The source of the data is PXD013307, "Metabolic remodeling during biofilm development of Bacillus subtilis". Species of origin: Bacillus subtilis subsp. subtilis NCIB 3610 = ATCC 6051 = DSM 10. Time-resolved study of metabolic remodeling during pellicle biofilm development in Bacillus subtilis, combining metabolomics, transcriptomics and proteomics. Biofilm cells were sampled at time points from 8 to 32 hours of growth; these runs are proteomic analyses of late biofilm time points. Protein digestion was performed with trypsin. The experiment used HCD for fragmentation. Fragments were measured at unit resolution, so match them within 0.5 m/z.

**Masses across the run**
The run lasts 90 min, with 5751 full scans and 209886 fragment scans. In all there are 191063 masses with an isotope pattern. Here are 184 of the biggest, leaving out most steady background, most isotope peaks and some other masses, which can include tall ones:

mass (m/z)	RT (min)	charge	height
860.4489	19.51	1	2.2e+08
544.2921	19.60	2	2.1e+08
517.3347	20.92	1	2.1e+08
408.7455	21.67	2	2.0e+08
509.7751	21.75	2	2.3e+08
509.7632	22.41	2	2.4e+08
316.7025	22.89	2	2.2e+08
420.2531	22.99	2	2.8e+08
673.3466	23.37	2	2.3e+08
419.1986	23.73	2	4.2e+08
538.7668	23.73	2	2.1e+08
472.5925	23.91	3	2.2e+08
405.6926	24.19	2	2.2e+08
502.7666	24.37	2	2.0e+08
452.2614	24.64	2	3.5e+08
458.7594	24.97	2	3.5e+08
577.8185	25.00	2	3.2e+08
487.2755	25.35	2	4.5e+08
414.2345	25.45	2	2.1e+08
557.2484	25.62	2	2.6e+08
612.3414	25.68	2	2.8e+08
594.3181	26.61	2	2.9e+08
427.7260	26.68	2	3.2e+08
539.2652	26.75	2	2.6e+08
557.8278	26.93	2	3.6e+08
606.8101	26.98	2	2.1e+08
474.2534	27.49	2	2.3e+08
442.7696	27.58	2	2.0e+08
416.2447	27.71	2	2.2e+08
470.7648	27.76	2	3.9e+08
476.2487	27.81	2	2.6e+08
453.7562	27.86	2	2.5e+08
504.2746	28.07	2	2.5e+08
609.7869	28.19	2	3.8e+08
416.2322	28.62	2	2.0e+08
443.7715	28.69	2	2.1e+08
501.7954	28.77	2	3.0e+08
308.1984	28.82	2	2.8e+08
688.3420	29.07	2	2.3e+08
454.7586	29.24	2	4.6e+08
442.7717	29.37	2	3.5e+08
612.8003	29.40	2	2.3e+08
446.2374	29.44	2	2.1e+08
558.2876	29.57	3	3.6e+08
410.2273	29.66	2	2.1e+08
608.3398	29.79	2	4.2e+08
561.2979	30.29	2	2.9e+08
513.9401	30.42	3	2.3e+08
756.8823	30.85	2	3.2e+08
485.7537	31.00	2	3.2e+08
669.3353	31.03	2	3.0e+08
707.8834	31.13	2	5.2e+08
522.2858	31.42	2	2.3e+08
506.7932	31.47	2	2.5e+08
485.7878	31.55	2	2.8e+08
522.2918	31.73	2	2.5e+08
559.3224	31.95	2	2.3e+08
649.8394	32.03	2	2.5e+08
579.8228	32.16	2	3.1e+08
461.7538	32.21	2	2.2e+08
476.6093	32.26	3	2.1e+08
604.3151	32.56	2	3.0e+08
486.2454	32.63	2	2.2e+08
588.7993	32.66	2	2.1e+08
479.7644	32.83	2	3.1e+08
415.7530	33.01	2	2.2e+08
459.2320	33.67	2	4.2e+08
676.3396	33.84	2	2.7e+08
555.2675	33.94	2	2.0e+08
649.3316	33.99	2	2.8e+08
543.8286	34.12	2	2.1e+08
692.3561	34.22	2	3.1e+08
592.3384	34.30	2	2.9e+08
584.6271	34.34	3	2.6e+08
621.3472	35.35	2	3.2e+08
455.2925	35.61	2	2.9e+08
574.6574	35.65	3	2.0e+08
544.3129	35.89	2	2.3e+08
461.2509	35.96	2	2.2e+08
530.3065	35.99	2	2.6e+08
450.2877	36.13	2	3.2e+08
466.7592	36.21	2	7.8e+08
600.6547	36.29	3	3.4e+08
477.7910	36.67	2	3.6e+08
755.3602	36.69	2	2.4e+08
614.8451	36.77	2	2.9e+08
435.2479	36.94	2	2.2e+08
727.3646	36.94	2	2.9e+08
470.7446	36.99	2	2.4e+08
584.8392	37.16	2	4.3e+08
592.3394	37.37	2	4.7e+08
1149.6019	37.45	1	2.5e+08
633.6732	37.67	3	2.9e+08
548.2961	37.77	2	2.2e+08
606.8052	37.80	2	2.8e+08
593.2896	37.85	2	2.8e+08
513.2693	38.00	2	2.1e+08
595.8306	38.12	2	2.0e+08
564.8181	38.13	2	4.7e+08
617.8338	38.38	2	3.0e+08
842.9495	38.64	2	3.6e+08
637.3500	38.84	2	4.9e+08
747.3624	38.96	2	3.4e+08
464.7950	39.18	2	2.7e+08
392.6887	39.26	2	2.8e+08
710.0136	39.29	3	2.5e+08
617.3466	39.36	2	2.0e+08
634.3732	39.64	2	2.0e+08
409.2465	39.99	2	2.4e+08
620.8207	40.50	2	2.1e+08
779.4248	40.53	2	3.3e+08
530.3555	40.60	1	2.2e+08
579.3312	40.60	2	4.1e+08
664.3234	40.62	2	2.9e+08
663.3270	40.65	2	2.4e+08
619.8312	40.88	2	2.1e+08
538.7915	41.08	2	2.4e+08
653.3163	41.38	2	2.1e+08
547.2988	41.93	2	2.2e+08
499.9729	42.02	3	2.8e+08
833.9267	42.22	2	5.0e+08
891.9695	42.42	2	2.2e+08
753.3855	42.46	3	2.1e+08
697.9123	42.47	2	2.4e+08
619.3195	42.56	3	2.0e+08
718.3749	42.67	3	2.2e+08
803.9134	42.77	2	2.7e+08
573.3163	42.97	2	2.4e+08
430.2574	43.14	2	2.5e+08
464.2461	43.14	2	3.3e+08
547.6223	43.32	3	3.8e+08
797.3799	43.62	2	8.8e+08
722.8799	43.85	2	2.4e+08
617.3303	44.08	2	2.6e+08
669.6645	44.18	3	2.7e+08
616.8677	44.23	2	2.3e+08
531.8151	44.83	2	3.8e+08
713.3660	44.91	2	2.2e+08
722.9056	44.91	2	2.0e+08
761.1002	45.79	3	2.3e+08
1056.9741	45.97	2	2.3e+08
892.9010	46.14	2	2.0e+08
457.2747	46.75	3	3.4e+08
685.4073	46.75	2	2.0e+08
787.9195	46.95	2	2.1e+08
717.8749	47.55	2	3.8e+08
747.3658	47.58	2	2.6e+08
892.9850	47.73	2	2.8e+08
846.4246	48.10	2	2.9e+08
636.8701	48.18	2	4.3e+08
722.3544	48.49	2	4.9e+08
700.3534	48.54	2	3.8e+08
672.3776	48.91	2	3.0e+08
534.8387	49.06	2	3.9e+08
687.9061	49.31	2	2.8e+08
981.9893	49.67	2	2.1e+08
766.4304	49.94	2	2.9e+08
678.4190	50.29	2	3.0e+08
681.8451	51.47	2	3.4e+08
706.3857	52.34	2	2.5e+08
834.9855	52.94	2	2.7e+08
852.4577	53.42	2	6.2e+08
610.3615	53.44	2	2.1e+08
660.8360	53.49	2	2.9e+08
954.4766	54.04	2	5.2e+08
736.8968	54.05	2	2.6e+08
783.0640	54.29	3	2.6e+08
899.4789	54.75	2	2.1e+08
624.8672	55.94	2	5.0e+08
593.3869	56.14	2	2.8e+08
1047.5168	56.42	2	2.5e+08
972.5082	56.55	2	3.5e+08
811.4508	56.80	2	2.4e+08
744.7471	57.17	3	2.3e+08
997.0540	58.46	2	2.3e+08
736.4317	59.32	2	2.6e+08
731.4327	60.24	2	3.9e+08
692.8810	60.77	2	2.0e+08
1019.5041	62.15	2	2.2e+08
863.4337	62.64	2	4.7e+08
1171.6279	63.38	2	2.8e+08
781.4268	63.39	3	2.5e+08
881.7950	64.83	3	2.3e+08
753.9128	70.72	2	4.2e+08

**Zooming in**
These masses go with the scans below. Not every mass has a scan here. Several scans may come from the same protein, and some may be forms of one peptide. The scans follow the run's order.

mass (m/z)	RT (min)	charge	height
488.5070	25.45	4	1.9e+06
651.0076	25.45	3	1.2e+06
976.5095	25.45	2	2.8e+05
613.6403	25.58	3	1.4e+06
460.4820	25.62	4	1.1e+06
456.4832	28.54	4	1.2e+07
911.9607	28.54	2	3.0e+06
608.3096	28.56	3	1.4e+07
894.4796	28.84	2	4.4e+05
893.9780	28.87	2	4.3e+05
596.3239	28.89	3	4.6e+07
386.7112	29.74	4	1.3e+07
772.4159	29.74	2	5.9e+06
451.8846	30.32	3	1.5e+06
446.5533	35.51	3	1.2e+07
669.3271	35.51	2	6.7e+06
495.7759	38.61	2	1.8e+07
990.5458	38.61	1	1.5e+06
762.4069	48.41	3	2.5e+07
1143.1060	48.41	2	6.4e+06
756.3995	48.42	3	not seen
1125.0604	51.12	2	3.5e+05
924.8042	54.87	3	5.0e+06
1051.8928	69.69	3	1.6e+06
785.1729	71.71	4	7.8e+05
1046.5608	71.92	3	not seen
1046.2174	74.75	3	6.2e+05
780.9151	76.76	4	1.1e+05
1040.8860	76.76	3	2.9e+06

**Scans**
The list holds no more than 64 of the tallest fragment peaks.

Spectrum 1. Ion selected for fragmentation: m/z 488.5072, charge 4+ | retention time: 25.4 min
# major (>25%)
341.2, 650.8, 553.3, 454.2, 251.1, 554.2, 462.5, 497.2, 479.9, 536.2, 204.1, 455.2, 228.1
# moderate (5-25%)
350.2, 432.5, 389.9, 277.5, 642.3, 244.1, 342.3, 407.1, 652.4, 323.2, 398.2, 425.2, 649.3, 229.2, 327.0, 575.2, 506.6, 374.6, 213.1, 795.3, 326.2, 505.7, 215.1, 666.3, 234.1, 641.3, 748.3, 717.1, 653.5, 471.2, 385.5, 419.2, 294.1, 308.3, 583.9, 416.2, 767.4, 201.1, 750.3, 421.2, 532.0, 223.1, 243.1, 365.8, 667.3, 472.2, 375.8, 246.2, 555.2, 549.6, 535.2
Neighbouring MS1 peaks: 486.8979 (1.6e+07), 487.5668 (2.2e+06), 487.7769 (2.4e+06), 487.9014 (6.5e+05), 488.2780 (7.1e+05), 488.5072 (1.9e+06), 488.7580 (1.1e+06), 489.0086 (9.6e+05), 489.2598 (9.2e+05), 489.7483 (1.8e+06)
Labelled peaks:
204.1: y(2) +GK
341.2: y(3) +H
454.2: y(4) +I
652.4: y(6) +VV
767.4: y(7) +D
471.2: y(9)++ +SS
416.2: b(4)
666.3: b(6) +HI
795.3: b(7) +E
323.2: y(3)-H2O
243.1: b(2)-NH3
649.3: b(6)-NH3
398.2: b(7)++ or b(4)-H2O
505.7: b(9)++ or y(10)-H2O++
535.2: b(5)-H2O or y(5)-H2O
553.3: b(5) or y(5)
455.2: y(4) isotope
Potential peptides: {"KMGVHIEQSSSDVVIHGK": "very strong"}
Source protein: 3-phosphoshikimate 1-carboxyvinyltransferase (aroA, P20691)

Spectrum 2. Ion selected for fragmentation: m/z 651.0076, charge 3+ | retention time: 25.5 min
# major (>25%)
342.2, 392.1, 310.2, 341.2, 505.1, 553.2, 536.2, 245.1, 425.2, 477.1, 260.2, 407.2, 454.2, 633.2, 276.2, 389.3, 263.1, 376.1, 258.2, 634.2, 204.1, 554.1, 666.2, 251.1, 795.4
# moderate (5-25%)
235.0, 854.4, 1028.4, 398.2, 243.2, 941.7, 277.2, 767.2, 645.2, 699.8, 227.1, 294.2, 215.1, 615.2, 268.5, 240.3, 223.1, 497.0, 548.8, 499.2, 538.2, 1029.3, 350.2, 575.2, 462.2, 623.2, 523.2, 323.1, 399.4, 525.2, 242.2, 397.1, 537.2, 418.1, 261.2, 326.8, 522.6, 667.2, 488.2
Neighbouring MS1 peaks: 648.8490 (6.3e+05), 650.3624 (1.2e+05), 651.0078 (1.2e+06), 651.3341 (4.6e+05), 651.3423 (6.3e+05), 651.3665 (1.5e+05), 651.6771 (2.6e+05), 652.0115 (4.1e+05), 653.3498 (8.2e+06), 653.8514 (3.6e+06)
Same neutral mass as scan 1, in a different charge state and at about the same time. Recurring here: scan 1's b(6), b(7), y(2), y(3), y(4) and y(7).
Labelled peaks:
204.1: y(2) +GK
341.2: y(3) +H
454.2: y(4) +I
326.8: y(6)++ +VV
767.2: y(7) +D
854.4: y(8) +S
1028.4: y(10) +SS
260.2: b(2) +KM
666.2: b(6)
795.4: b(7) +E
323.1: y(3)-H2O
398.2: b(4)-H2O or b(7)++
462.2: b(8)++ or y(9)-H2O++
553.2: y(5) or b(5)
699.8: b(13)++ or y(13)++
645.2: parent-H2O+++
667.2: b(6) isotope
1029.3: y(10) isotope
Potential peptides: {"KMGVHIEQSSSDVVIHGK": "very strong"}
Source protein: 3-phosphoshikimate 1-carboxyvinyltransferase (aroA, P20691)

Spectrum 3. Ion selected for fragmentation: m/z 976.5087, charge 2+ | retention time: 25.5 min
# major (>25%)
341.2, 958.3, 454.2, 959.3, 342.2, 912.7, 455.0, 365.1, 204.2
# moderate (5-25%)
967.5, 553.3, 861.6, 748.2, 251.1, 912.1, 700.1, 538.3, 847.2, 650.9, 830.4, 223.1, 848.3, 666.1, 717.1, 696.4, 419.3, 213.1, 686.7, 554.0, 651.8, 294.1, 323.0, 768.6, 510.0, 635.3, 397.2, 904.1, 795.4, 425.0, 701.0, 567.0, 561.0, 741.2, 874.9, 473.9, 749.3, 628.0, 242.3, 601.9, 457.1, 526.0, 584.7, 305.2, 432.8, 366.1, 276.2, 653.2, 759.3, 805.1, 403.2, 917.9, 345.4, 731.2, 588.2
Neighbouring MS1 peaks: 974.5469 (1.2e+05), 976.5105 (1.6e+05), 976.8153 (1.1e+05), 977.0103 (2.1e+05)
Labelled peaks:
204.2: y(2) +GK
341.2: y(3) +H
454.2: y(4) +I
912.1: y(17)++
795.4: b(7)
553.3: b(5) or y(5)
Potential peptides: {"KMGVHIEQSSSDVVIHGK selected as M+1": "strong"}
Source protein: 3-phosphoshikimate 1-carboxyvinyltransferase (aroA, P20691)

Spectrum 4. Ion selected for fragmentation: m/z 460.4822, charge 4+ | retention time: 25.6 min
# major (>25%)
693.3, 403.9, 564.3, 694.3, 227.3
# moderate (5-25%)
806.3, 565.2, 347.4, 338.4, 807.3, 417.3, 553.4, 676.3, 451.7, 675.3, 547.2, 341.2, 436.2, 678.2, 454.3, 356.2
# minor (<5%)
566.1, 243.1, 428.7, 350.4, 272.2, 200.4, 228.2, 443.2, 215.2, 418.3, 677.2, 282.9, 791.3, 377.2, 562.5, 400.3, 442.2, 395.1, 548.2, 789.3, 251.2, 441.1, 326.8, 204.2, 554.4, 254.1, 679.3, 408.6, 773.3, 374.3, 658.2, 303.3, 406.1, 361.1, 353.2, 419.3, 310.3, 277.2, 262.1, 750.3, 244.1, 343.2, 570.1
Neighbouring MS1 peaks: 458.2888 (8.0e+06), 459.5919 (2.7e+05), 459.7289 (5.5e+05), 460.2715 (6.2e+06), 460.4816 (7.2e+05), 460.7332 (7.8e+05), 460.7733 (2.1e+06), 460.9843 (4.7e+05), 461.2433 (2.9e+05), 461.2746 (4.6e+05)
Labelled peaks:
341.2: y(3) +HGK
454.3: y(4) +I
553.4: y(5) +V
693.3: b(13)++
Potential peptides: {"M(ox)GVHIEQSSSDVVIHGK": "very strong"}
Source protein: 3-phosphoshikimate 1-carboxyvinyltransferase (aroA, P20691)

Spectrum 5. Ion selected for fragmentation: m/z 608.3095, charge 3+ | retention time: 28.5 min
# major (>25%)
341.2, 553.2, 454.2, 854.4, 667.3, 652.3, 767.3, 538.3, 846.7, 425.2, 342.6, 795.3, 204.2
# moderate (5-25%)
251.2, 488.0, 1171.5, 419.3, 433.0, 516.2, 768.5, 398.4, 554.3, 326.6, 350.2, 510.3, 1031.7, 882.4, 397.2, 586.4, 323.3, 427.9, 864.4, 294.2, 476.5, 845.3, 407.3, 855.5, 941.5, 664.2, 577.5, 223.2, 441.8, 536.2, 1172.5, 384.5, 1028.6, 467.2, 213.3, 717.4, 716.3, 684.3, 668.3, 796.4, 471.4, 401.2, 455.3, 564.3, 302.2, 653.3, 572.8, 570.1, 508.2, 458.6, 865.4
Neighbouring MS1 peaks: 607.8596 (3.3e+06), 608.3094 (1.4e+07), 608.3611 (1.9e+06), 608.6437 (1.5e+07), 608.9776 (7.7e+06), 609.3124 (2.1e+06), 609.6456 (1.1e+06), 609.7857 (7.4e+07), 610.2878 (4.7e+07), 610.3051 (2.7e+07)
Against scan 4, the neutral mass is about 15.99 Da lighter. Shared peaks include that scan's y(3), y(4) and y(5).
Labelled peaks:
204.2: y(2) +GK
341.2: y(3) +H
454.2: y(4) +I
553.2: y(5) +V
652.3: y(6) +V
767.3: y(7) +D
854.4: y(8) +S
427.9: y(8)++
941.5: y(9) +S
471.4: y(9)++
1028.6: y(10) +S
846.7: y(16)++
425.2: b(4)
213.3: b(4)++
538.3: b(5) +I
667.3: b(6) +E
795.3: b(7) +Q
398.4: b(7)++
882.4: b(8) +S
441.8: b(8)++
1171.5: b(11) +SSD
586.4: b(11)++
536.2: y(5)-NH3
864.4: b(8)-H2O
510.3: a(5)
455.3: y(4) isotope
554.3: y(5) isotope
653.3: y(6) isotope
668.3: b(6) isotope
796.4: b(7) isotope
855.5: y(8) isotope
1172.5: b(11) isotope
Potential peptides: {"MGVHIEQSSSDVVIHGK": "very strong"}
Source protein: 3-phosphoshikimate 1-carboxyvinyltransferase (aroA, P20691)

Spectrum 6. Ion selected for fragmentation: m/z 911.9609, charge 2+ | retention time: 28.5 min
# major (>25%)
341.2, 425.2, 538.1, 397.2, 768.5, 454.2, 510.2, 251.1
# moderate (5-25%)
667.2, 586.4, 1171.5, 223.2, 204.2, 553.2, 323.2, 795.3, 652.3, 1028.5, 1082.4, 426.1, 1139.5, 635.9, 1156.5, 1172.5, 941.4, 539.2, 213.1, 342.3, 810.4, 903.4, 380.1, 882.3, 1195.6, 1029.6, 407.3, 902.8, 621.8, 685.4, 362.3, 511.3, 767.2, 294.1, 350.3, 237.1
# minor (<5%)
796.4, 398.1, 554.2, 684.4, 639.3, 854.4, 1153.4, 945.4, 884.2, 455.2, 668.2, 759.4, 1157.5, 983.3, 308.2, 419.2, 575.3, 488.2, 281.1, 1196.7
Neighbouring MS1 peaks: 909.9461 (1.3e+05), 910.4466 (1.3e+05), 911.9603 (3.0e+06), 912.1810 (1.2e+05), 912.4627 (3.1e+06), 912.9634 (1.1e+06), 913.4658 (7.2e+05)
The same neutral mass as scan 5, in a different charge state and at about the same time. The peaks in common include that scan's b(11)++, y(2), y(3), y(4), y(5), y(6), y(9) and y(10).
Labelled peaks:
204.2: y(2) +GK
341.2: y(3) +H
454.2: y(4) +I
553.2: y(5) +V
652.3: y(6) +V
941.4: y(9) +SSD
1028.5: y(10) +S
1156.5: y(11) +Q
768.5: y(14)++ +HIE
425.2: b(4)
538.1: b(5) +I
667.2: b(6) +E
795.3: b(7) +Q
882.3: b(8) +S
1171.5: b(11) +SSD
586.4: b(11)++
635.9: b(12)++ +V
1139.5: y(11)-NH3
1153.4: b(11)-H2O
397.2: a(4)
510.2: a(5)
639.3: a(6)
426.1: b(4) isotope
455.2: y(4) isotope
539.2: b(5) isotope
554.2: y(5) isotope
668.2: b(6) isotope
796.4: b(7) isotope
1029.6: y(10) isotope
1157.5: y(11) isotope
1172.5: b(11) isotope
Potential peptides: {"MGVHIEQSSSDVVIHGK": "very strong"}
Source protein: 3-phosphoshikimate 1-carboxyvinyltransferase (aroA, P20691)

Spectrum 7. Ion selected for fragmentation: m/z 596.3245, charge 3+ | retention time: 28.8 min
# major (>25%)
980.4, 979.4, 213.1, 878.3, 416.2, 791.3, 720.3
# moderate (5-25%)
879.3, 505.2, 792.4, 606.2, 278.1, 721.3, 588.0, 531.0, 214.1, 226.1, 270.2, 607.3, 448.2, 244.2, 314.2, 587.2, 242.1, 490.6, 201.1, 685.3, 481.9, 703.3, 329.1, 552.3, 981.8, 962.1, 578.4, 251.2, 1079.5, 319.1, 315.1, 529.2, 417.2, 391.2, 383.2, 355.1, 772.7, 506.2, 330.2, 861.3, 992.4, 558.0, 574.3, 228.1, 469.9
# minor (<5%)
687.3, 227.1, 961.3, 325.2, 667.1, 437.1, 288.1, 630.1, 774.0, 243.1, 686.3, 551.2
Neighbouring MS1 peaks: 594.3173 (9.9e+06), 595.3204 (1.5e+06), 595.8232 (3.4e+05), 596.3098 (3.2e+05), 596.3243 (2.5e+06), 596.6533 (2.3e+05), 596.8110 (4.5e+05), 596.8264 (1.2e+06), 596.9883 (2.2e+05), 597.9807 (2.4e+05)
Labelled peaks:
319.1: y(3) +GDK
416.2: y(4) +P
529.2: y(5) +I
772.7: y(14)++
244.2: b(2) +DK
685.3: b(6)
505.2: b(9)++ +HGE
630.1: b(11)++ +IH
490.6: b(13)+++ +IP
226.1: b(2)-H2O
325.2: b(3)-H2O
417.2: y(4) isotope
Potential peptides: {"DKVQTLHGEIHIPGDK": "strong"}
Source protein: 3-phosphoshikimate 1-carboxyvinyltransferase (aroA, P20691)

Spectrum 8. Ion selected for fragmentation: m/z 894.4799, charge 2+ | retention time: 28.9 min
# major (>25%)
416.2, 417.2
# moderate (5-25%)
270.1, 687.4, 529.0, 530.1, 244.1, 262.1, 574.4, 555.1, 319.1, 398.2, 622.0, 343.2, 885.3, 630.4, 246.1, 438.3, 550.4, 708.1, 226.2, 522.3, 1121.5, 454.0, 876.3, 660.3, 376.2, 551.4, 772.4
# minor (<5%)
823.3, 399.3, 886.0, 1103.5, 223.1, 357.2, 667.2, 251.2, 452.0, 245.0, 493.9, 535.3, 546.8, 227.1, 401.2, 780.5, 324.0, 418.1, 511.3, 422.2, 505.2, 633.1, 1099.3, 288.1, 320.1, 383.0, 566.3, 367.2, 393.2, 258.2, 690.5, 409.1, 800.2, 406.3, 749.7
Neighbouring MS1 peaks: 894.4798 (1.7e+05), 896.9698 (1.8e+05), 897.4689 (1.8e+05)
Labelled peaks:
262.1: y(2) +DK
319.1: y(3) +G
416.2: y(4) +P
772.4: y(14)++
244.1: b(2) +DK
343.2: b(3) +V
1121.5: b(10)
398.2: y(4)-H2O
511.3: y(5)-H2O
555.1: b(5)-NH3
1103.5: b(10)-H2O
417.2: y(4) isotope
Potential peptides: {"DKVQTLHGEIHIPGDK selected as M+1": "very strong"}
Source protein: 3-phosphoshikimate 1-carboxyvinyltransferase (aroA, P20691)

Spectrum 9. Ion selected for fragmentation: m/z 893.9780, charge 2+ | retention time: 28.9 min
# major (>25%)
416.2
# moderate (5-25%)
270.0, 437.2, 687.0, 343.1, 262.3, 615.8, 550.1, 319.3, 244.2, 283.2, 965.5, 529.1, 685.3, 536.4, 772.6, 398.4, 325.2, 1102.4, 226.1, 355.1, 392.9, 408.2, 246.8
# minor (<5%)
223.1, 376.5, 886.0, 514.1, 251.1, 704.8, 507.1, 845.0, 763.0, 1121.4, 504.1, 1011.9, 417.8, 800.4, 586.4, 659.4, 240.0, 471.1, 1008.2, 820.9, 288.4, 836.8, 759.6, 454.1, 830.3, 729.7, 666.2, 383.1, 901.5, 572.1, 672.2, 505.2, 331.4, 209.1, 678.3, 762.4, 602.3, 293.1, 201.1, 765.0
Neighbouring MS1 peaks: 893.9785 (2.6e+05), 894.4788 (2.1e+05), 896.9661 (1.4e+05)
Same neutral mass as scan 7, at another charge and at about the same time. Shared peaks include scan 7's b(2), b(6), y(3) and y(4).
Labelled peaks:
262.3: y(2) +DK
319.3: y(3) +G
416.2: y(4) +P
666.2: y(6) +HI
965.5: y(9) +GEI
1102.4: y(10) +H
244.2: b(2) +DK
343.1: b(3) +V
471.1: b(4) +Q
685.3: b(6) +TL
762.4: y(7)-NH3
226.1: b(2)-H2O
325.2: b(3)-H2O
454.1: b(4)-NH3
Potential peptides: {"DKVQTLHGEIHIPGDK": "very strong"}
Source protein: 3-phosphoshikimate 1-carboxyvinyltransferase (aroA, P20691)

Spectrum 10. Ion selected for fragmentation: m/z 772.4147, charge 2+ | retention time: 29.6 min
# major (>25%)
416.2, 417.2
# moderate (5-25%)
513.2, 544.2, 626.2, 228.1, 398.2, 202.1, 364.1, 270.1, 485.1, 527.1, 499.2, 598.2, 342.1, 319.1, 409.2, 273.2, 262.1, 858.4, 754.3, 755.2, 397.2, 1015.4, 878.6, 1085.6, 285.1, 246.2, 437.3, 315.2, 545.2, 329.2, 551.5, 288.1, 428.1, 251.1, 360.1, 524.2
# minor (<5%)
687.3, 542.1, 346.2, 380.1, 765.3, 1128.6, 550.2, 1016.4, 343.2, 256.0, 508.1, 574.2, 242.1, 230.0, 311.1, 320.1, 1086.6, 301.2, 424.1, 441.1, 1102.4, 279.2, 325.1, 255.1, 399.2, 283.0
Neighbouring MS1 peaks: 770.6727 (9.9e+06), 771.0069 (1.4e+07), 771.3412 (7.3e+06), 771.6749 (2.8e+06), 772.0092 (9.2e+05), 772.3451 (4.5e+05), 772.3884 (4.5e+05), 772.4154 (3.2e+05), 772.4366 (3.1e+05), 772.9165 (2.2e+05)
Against scan 9, this peptide measures about 243.13 Da lighter. Shared peaks include that scan's y(2), y(3) and y(4). Shifted by that mass: that scan's b(4) to 228.1 (b(2) here).
Labelled peaks:
262.1: y(2) +DK
319.1: y(3) +G
416.2: y(4) +P
228.1: b(2) +VQ
329.2: b(3) +T
765.3: b(7)
878.6: b(8) +I
1128.6: b(10) +HI
398.2: y(4)-H2O
1085.6: y(10)-NH3
311.1: b(3)-H2O
417.2: y(4) isotope
1086.6: y(10)-NH3 isotope
Potential peptides: {"VQTLHGEIHIPGDK": "very strong"}
Source protein: 3-phosphoshikimate 1-carboxyvinyltransferase (aroA, P20691)

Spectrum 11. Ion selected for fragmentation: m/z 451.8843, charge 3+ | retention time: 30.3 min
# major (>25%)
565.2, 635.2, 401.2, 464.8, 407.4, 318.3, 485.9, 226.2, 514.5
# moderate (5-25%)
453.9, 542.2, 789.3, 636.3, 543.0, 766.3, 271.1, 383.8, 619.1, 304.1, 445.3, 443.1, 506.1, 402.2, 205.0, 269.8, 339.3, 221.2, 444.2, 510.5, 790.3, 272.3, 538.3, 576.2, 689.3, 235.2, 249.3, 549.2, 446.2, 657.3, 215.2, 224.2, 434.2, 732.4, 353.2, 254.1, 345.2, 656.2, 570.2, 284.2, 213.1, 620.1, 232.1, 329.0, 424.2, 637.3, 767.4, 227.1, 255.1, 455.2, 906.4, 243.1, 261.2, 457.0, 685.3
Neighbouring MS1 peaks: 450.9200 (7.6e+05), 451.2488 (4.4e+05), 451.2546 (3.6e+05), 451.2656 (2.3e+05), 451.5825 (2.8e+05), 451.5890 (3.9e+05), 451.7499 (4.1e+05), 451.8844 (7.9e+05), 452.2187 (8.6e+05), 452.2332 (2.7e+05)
Labelled peaks:
304.1: y(2) +ER
401.2: y(3) +P
538.3: y(4) +H
269.8: y(4)++
635.2: y(5) +P
766.3: y(6) +M
383.8: y(6)++
457.0: y(7)++ +M(ox)
485.9: y(8)++ +G
542.2: y(9)++ +L
271.1: b(3) +GNV
254.1: b(3)-NH3
243.1: a(3)
402.2: y(3) isotope
636.3: y(5) isotope
767.4: y(6) isotope
Potential peptides: {"GNVLGM(ox)MPHPER": "strong", "GNVLGMM(ox)PHPER": "very weak"}
Source protein: Phosphoribosylformylglycinamidine synthase subunit PurQ (purQ, P12041)

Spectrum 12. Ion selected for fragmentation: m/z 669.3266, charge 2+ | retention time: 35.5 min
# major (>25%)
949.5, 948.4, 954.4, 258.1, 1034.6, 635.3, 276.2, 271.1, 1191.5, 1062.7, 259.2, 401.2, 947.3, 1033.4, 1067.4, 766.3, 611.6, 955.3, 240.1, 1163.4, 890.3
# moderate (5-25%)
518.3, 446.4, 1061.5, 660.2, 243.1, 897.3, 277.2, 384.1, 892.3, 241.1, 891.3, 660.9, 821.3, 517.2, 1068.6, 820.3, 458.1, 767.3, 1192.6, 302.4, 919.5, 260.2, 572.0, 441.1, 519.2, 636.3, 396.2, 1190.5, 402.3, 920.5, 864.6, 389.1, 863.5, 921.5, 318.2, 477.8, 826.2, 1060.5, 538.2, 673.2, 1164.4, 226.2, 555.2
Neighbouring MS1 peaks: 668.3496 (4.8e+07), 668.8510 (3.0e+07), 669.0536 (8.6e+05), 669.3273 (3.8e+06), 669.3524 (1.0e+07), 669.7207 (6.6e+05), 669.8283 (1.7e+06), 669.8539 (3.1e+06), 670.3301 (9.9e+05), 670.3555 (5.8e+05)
Relative to scan 11, the neutral mass is about 15.99 Da lighter. Shared peaks include that scan's b(3), y(3), y(4), y(5) and y(6). Moved by the same mass, divided by the ion's charge: scan 11's y(8)++ to 477.8.
Labelled peaks:
401.2: y(3) +PER
538.2: y(4) +H
635.3: y(5) +P
766.3: y(6) +M
897.3: y(7) +M
954.4: y(8) +G
477.8: y(8)++
1067.4: y(9) +L
271.1: b(3) +GNV
384.1: b(4) +L
441.1: b(5) +G
1034.6: b(10)
1163.4: b(11) +E
555.2: b(6)-NH3
243.1: a(3)
660.2: parent-H2O++
402.3: y(3) isotope
636.3: y(5) isotope
767.3: y(6) isotope
955.3: y(8) isotope
1068.6: y(9) isotope
1164.4: b(11) isotope
Potential peptides: {"GNVLGMMPHPER": "very strong"}
Source protein: Phosphoribosylformylglycinamidine synthase subunit PurQ (purQ, P12041)

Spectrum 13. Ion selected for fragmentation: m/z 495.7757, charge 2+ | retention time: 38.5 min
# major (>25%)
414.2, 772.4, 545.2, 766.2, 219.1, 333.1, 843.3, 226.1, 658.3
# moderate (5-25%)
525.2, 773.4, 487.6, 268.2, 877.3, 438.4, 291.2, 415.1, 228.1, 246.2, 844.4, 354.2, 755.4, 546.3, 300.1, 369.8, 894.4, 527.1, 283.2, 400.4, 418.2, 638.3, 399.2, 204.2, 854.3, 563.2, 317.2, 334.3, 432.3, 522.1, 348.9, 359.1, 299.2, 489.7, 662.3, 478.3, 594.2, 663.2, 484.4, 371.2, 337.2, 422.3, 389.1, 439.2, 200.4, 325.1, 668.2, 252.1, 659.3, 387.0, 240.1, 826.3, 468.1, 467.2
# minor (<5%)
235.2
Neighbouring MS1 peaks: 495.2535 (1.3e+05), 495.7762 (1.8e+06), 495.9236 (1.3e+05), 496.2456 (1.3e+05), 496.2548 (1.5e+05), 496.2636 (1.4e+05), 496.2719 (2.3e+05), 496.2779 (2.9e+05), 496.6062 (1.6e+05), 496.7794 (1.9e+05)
Labelled peaks:
246.2: y(2) +VK
317.2: y(3) +A
414.2: y(4) +P
545.2: y(5) +M
658.3: y(6) +I
772.4: y(7) +N
843.3: y(8) +A
422.3: y(8)++
219.1: b(2) +FA
333.1: b(3) +N
228.1: y(2)-H2O
299.2: y(3)-H2O
300.1: y(3)-NH3
755.4: y(7)-NH3
418.2: a(4)
415.1: y(4) isotope
546.3: y(5) isotope
659.3: y(6) isotope
773.4: y(7) isotope
Potential peptides: {"FANIMPAVK": "very strong"}
Source protein: Phosphoribosylformylglycinamidine synthase subunit PurQ (purQ, P12041)

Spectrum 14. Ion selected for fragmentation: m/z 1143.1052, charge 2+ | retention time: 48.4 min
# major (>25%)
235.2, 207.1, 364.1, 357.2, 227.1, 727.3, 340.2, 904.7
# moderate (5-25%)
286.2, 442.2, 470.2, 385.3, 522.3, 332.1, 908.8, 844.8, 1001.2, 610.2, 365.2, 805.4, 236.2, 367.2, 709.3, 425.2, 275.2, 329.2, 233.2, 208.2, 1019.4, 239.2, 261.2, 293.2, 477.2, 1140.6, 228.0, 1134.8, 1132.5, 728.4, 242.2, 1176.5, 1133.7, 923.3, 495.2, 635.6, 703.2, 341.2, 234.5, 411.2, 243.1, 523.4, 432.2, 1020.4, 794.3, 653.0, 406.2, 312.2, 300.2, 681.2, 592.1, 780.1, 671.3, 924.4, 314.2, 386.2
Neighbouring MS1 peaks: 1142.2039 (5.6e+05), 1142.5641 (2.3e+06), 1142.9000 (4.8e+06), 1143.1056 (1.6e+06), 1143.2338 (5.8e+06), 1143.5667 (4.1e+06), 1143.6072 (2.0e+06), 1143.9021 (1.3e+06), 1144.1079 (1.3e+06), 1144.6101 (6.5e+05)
Labelled peaks:
805.4: y(8)
1019.4: y(10) +DV
1132.5: y(11) +L
780.1: y(15)++
908.8: y(17)++ +KE
286.2: b(3) +GID
357.2: b(4) +A
470.2: b(5) +L
727.3: b(7) +KE
709.3: b(7)-H2O
329.2: a(4)
442.2: a(5)
728.4: b(7) isotope
1020.4: y(10) isotope
1133.7: y(11) isotope
Potential peptides: {"GIDALKEPESLLDVGNSGTTIR": "strong"}
Source protein: 3-phosphoshikimate 1-carboxyvinyltransferase (aroA, P20691)

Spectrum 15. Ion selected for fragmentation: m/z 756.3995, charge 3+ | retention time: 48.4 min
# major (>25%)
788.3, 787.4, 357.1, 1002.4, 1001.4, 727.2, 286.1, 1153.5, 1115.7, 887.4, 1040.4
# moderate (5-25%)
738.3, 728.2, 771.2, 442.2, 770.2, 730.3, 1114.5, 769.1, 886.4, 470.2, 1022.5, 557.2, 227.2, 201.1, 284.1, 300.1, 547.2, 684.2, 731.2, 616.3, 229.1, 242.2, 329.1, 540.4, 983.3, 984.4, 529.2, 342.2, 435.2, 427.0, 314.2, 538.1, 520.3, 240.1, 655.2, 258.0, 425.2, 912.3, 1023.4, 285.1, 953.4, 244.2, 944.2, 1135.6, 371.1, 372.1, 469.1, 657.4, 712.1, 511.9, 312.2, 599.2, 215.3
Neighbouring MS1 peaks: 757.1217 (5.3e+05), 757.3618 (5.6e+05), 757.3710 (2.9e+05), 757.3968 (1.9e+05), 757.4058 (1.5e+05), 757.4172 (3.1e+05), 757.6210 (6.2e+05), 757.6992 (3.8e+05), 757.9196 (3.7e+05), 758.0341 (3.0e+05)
Labelled peaks:
371.1: y(3) +T(-h2o)IR
529.2: y(5) +GT
616.3: y(6) +S
730.3: y(7) +N
787.4: y(8) +G
886.4: y(9) +V
1001.4: y(10) +D
1114.5: y(11) +L
286.1: b(3) +GID
357.1: b(4) +A
470.2: b(5) +L
727.2: b(7) +KE
953.4: b(9) +PE
1040.4: b(10) +S
1153.5: b(11) +L
599.2: y(6)-NH3
1022.5: b(10)-H2O
1135.6: b(11)-H2O
258.0: a(3)
329.1: a(4)
442.2: a(5)
728.2: b(7) isotope
Potential peptides: {"GIDALKEPESLLDVGNSGTT(-h2o)IR": "very weak", "GIDALKEPESLLDVGNS(-h2o)GTTIR": "very weak", "GIDALKEPESLLDVGNSGT(-h2o)TIR": "very weak"}
Source protein: 3-phosphoshikimate 1-carboxyvinyltransferase (aroA, P20691)

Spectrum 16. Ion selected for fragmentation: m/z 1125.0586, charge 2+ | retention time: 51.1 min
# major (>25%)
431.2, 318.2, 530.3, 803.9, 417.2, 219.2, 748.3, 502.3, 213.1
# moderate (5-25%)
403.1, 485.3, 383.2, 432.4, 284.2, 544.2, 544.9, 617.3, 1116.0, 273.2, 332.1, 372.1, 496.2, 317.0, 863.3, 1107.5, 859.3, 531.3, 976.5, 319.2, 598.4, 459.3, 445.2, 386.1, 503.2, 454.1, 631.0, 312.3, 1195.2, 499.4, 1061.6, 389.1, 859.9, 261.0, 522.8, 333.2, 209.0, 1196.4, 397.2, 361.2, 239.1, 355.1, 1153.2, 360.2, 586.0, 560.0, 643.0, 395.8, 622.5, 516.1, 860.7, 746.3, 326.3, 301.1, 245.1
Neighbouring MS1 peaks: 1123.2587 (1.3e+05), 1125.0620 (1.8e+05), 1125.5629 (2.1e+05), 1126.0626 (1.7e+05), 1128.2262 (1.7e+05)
Labelled peaks:
317.0: y(3) +AVK
454.1: y(4) +H
617.3: y(5) +Y
748.3: y(6) +M
863.3: y(7) +D
976.5: y(8) +I
803.9: y(14)++
219.2: b(2) +FA
318.2: b(3) +V
431.2: b(4) +I
530.3: b(5) +V
746.3: y(13)-H2O++
301.1: b(3)-NH3
403.1: a(4)
502.3: a(5)
1116.0: parent-H2O++
531.3: b(5) isotope
Potential peptides: {"FAVIVLPGSNC(cam)DIDMYHAVK": "very strong"}
Source protein: Phosphoribosylformylglycinamidine synthase subunit PurQ (purQ, P12041)

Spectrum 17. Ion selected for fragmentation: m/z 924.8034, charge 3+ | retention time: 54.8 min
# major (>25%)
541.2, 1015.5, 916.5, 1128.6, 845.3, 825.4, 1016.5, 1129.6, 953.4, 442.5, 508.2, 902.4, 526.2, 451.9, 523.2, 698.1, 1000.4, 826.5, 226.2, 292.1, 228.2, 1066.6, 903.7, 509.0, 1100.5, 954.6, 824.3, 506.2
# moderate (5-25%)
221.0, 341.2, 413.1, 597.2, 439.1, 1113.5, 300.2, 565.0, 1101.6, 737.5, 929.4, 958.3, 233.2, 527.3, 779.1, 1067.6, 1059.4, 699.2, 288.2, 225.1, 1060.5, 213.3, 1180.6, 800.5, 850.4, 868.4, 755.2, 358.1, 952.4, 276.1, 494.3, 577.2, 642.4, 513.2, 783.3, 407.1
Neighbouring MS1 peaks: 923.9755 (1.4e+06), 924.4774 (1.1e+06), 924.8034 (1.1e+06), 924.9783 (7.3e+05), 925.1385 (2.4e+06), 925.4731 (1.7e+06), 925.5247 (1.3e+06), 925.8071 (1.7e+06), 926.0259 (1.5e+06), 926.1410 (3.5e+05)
Labelled peaks:
276.1: y(2) +EK
439.1: y(3) +Y
526.2: y(4) +S
597.2: y(5) +A
698.1: y(6) +T
845.3: y(7) +F
958.3: y(8) +L
1059.4: y(9) +T
1000.4: y(17)++
577.2: b(4)
902.4: b(7) +PVE
451.9: b(7)++
1015.5: b(8) +L
1128.6: b(9) +I
565.0: b(9)++
233.2: a(2)
508.2: b(8)++ or y(4)-H2O
527.3: y(4) isotope
699.2: y(6) isotope
1016.5: b(8) isotope
1129.6: b(9) isotope
Potential peptides: {"FIC(cam)RPVELIVQNDETLFTASYEK": "very strong"}
Source protein: Phosphoribosylformylglycinamidine synthase subunit PurQ (purQ, P12041)

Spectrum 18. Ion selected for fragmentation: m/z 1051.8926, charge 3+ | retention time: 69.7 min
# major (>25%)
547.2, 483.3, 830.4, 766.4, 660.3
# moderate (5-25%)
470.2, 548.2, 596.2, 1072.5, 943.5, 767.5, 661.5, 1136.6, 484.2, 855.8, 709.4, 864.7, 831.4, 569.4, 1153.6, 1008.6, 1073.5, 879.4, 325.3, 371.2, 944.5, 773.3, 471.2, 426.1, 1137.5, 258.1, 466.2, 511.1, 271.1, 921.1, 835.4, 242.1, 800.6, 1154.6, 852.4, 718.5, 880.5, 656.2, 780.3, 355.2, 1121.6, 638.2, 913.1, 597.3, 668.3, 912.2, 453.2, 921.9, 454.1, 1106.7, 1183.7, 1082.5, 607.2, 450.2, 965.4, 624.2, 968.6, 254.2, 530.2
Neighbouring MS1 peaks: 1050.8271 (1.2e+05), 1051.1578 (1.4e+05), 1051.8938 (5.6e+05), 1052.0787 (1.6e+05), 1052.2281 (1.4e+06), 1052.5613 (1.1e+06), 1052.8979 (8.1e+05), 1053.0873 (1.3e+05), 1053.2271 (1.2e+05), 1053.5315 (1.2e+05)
Labelled peaks:
450.2: y(4)
547.2: y(5) +P
660.3: y(6) +L
773.3: y(7) +L
830.4: y(8) +G
943.5: y(9) +L
1072.5: y(10) +E
271.1: b(3) +QAA
656.2: b(7)
852.4: b(9) +PV
965.4: b(10) +L
483.3: b(10)++
1121.6: b(12) +GV
800.6: b(16)++
864.7: b(17)++ +Q
921.1: b(18)++ +I
530.2: y(5)-NH3
453.2: b(5)-H2O
638.2: b(7)-H2O
835.4: b(9)-NH3
968.6: b(19)-H2O++
1153.6: b(22)-H2O++
855.8: b(17)-NH3++ or b(17)-H2O++
548.2: y(5) isotope
831.4: y(8) isotope
944.5: y(9) isotope
1073.5: y(10) isotope
Potential peptides: {"QAAAEGKPVLGVC(cam)NGFQILQELGLLPGAM(ox)R": "very strong"}
Source protein: Phosphoribosylformylglycinamidine synthase subunit PurQ (purQ, P12041)

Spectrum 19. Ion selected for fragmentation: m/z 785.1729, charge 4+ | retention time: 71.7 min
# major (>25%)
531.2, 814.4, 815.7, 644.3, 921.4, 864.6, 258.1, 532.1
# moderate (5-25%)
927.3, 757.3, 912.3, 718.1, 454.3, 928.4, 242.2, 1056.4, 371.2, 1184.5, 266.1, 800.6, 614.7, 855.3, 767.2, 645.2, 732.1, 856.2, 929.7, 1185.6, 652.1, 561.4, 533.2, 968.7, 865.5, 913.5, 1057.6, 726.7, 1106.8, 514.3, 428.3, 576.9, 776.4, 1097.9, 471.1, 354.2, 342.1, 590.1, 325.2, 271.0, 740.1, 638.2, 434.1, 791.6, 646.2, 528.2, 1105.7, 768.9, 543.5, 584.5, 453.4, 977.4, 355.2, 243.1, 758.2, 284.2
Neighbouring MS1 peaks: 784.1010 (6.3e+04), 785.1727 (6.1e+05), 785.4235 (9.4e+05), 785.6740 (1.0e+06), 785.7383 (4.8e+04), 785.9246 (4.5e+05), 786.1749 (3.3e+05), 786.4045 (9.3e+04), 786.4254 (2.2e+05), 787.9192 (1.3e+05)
Compared with scan 18, this peptide measures about 15.99 Da lighter. Recurring here: that scan's b(3), b(16)++, b(17)++ and b(18)++. Moved by the same mass: that scan's y(4) to 434.1, y(5) to 531.2, y(6) to 644.3, y(7) to 757.3, y(8) to 814.4.
Labelled peaks:
434.1: y(4)
531.2: y(5) +P
266.1: y(5)++
644.3: y(6) +L
757.3: y(7) +L
814.4: y(8) +G
927.3: y(9) +L
1056.4: y(10) +E
1184.5: y(11) +Q
271.0: b(3) +QAA
342.1: b(4) +A
471.1: b(5) +E
528.2: b(6) +G
561.4: b(12)++
800.6: b(16)++
864.6: b(17)++ +Q
921.4: b(18)++ +I
977.4: b(19)++ +L
638.2: b(7)-H2O
855.3: b(17)-H2O++
532.1: y(5) isotope
645.2: y(6) isotope
758.2: y(7) isotope
928.4: y(9) isotope
1057.6: y(10) isotope
1185.6: y(11) isotope
Potential peptides: {"QAAAEGKPVLGVC(cam)NGFQILQELGLLPGAMR": "very strong"}
Source protein: Phosphoribosylformylglycinamidine synthase subunit PurQ (purQ, P12041)

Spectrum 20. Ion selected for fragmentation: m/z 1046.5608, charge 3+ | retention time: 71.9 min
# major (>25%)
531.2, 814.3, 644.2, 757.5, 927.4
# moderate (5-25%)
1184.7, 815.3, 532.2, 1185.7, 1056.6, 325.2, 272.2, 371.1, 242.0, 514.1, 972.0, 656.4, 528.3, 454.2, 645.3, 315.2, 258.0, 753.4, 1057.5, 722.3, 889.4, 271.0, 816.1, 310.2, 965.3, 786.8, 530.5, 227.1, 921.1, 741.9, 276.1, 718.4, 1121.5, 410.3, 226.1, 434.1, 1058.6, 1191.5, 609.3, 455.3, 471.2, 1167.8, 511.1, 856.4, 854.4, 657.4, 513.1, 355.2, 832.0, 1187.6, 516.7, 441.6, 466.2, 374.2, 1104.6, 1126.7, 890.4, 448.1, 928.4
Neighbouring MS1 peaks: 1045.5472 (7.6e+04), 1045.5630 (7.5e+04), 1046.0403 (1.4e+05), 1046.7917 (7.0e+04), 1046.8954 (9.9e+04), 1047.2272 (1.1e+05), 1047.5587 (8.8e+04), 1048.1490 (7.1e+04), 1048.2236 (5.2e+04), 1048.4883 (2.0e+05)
The same neutral mass as scan 19, at another charge and at about the same time. Shared peaks include scan 19's y(4), y(5), y(6), y(7), y(8), y(9), y(10) and y(11).
Labelled peaks:
434.1: y(4)
531.2: y(5) +P
644.2: y(6) +L
757.5: y(7) +L
814.3: y(8) +G
927.4: y(9) +L
1056.6: y(10) +E
1184.7: y(11) +Q
271.0: b(3) +QAA
471.2: b(5) +AE
528.3: b(6) +G
656.4: b(7) +K
753.4: b(8) +P
1121.5: b(12)
921.1: b(18)++
1191.5: b(23)++
513.1: y(5)-H2O
325.2: b(4)-NH3
454.2: b(5)-NH3
511.1: b(6)-NH3
1104.6: b(12)-NH3
532.2: y(5) isotope
645.3: y(6) isotope
815.3: y(8) isotope
928.4: y(9) isotope
1057.5: y(10) isotope
1185.7: y(11) isotope
Potential peptides: {"QAAAEGKPVLGVC(cam)NGFQILQELGLLPGAMR": "very strong"}
Source protein: Phosphoribosylformylglycinamidine synthase subunit PurQ (purQ, P12041)

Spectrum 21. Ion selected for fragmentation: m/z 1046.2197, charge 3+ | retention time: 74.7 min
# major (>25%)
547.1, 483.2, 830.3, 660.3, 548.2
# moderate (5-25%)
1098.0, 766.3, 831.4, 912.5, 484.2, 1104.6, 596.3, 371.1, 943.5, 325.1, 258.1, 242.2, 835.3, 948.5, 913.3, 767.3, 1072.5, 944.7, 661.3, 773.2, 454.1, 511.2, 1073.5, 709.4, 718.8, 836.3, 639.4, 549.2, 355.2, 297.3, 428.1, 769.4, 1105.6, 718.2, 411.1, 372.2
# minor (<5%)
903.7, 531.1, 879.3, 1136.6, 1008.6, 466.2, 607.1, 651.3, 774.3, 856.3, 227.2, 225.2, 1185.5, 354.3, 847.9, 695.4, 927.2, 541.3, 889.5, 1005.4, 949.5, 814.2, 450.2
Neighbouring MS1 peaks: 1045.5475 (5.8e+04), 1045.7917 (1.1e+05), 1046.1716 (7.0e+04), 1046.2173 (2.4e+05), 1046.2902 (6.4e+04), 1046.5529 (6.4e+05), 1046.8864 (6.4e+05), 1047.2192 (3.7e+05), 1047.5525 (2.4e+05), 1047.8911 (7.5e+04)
Relative to scan 18, this peptide measures about 17.02 Da lighter. Shared peaks include that scan's y(4), y(5), y(6), y(7), y(8), y(9) and y(10). Shifted by that mass, divided by the ion's charge: scan 18's b(9) to 835.3, b(10) to 948.5, b(12) to 1104.6, b(18)++ to 912.5.
Labelled peaks:
450.2: y(4)
547.1: y(5) +P
660.3: y(6) +L
773.2: y(7) +L
830.3: y(8) +G
943.5: y(9) +L
1072.5: y(10) +E
325.1: b(4)
454.1: b(5) +E
511.2: b(6) +G
835.3: b(9) +KPV
948.5: b(10) +L
1005.4: b(11) +G
1104.6: b(12) +V
912.5: b(18)++
1098.0: b(21)++ +LQE
483.2: a(6)
548.2: y(5) isotope
661.3: y(6) isotope
774.3: y(7) isotope
831.4: y(8) isotope
836.3: b(9) isotope
944.7: y(9) isotope
949.5: b(10) isotope
1073.5: y(10) isotope
1105.6: b(12) isotope
Potential peptides: {"(pyro)-QAAAEGKPVLGVC(cam)NGFQILQELGLLPGAM(ox)R": "very strong"}
Source protein: Phosphoribosylformylglycinamidine synthase subunit PurQ (purQ, P12041)

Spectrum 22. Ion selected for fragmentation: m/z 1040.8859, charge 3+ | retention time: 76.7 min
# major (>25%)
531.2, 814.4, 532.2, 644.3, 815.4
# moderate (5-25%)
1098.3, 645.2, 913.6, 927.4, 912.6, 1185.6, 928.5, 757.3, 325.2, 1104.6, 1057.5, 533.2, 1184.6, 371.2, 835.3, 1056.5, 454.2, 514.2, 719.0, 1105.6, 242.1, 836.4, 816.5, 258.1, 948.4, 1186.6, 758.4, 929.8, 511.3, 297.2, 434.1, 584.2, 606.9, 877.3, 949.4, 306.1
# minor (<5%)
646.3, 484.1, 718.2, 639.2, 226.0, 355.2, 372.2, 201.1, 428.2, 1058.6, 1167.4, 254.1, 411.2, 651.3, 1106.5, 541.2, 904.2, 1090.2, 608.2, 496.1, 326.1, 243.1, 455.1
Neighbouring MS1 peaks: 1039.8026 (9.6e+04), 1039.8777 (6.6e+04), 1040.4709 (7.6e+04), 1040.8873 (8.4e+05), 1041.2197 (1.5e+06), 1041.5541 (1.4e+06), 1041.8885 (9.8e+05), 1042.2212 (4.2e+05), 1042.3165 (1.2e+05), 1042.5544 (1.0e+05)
Relative to scan 21, the neutral mass is about 16.00 Da lighter. Recurring here: that scan's b(4), b(5), b(6), b(9), b(10), b(12) and b(18)++. Shifted by that mass: scan 21's y(4) to 434.1, y(5) to 531.2, y(6) to 644.3, y(7) to 757.3, y(8) to 814.4.
Labelled peaks:
306.1: y(2) +MR
434.1: y(4) +GA
531.2: y(5) +P
644.3: y(6) +L
757.3: y(7) +L
814.4: y(8) +G
927.4: y(9) +L
1056.5: y(10) +E
1184.6: y(11) +Q
254.1: b(3) +(pyro)-QAA
325.2: b(4) +A
454.2: b(5) +E
511.3: b(6) +G
639.2: b(7) +K
835.3: b(9) +PV
948.4: b(10) +L
1104.6: b(12) +GV
912.6: b(18)++
514.2: y(5)-NH3
226.0: a(3)
455.1: b(5) isotope
532.2: y(5) isotope
645.2: y(6) isotope
758.4: y(7) isotope
949.4: b(10) isotope
1105.6: b(12) isotope
Potential peptides: {"(pyro)-QAAAEGKPVLGVC(cam)NGFQILQELGLLPGAMR": "very strong"}
Source protein: Phosphoribosylformylglycinamidine synthase subunit PurQ (purQ, P12041)

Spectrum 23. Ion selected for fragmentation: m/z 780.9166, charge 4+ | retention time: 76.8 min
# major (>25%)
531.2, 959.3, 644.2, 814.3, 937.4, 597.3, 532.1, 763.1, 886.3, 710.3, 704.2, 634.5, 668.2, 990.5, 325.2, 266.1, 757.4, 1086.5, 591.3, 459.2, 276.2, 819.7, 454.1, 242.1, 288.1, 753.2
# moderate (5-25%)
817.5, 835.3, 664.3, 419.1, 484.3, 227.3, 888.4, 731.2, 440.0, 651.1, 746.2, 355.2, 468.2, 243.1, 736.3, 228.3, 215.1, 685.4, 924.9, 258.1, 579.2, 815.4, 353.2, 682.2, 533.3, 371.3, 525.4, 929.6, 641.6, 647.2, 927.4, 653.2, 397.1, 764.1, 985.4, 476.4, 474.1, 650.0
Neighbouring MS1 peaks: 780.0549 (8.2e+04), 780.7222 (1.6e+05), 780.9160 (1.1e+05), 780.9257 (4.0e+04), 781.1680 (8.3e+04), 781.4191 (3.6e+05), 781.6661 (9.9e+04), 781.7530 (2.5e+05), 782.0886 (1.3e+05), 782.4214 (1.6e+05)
Same neutral mass as scan 22, at another charge and at about the same time. The peaks in common include that scan's b(4), b(5), b(9), y(5), y(6), y(7), y(8) and y(9).
Labelled peaks:
531.2: y(5)
266.1: y(5)++
644.2: y(6) +L
757.4: y(7) +L
814.3: y(8) +G
927.4: y(9) +L
325.2: b(4)
454.1: b(5) +E
736.3: b(8) +GKP
835.3: b(9) +V
288.1: y(2)-H2O
1086.5: b(12)-H2O
532.1: y(5) isotope
815.4: y(8) isotope
Potential peptides: {"(pyro)-QAAAEGKPVLGVC(cam)NGFQILQELGLLPGAMR": "strong"}
Source protein: Phosphoribosylformylglycinamidine synthase subunit PurQ (purQ, P12041)

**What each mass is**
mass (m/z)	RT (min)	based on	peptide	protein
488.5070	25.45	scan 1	KMGVHIEQSSSDVVIHGK	aroA
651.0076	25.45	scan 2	KMGVHIEQSSSDVVIHGK	aroA
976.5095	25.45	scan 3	KMGVHIEQSSSDVVIHGK selected as M+1	aroA
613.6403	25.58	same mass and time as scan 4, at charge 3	M(ox)GVHIEQSSSDVVIHGK	aroA
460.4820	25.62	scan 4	M(ox)GVHIEQSSSDVVIHGK	aroA
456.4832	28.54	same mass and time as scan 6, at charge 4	MGVHIEQSSSDVVIHGK	aroA
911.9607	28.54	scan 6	MGVHIEQSSSDVVIHGK	aroA
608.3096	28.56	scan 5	MGVHIEQSSSDVVIHGK	aroA
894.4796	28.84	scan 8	DKVQTLHGEIHIPGDK selected as M+1	aroA
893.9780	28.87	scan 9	DKVQTLHGEIHIPGDK	aroA
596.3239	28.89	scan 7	DKVQTLHGEIHIPGDK	aroA
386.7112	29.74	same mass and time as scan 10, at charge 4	VQTLHGEIHIPGDK	aroA
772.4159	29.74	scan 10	VQTLHGEIHIPGDK	aroA
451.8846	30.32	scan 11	GNVLGM(ox)MPHPER (site uncertain)	purQ
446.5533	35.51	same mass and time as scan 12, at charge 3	GNVLGMMPHPER	purQ
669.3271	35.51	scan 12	GNVLGMMPHPER	purQ
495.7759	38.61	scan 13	FANIMPAVK	purQ
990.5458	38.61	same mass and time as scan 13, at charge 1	FANIMPAVK	purQ
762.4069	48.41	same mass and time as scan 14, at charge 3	GIDALKEPESLLDVGNSGTTIR	aroA
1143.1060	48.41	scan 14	GIDALKEPESLLDVGNSGTTIR	aroA
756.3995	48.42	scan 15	GIDALKEPESLLDVGNSGTT(-h2o)IR (site uncertain)	aroA
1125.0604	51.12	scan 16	FAVIVLPGSNC(cam)DIDMYHAVK	purQ
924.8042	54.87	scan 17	FIC(cam)RPVELIVQNDETLFTASYEK	purQ
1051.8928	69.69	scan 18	QAAAEGKPVLGVC(cam)NGFQILQELGLLPGAM(ox)R	purQ
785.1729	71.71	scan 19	QAAAEGKPVLGVC(cam)NGFQILQELGLLPGAMR	purQ
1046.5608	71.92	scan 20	QAAAEGKPVLGVC(cam)NGFQILQELGLLPGAMR	purQ
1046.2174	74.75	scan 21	(pyro)-QAAAEGKPVLGVC(cam)NGFQILQELGLLPGAM(ox)R	purQ
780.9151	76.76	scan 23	(pyro)-QAAAEGKPVLGVC(cam)NGFQILQELGLLPGAMR	purQ
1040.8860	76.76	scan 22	(pyro)-QAAAEGKPVLGVC(cam)NGFQILQELGLLPGAMR	purQ

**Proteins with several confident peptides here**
- Scans 1, 2, 3, 4, 5, 6, 7, 8, 9, 10, 14 and 15: 5 peptides of 3-phosphoshikimate 1-carboxyvinyltransferase (aroA, P20691). These scans cover residues 4-19 and 56-95 of its 428 residues.
- Scans 11, 12, 13, 16, 17, 18, 19, 20, 21, 22 and 23: 5 peptides of Phosphoribosylformylglycinamidine synthase subunit PurQ (purQ, P12041). These scans cover residues 3-22, 65-103, 110-132 and 186-197 of its 227 residues.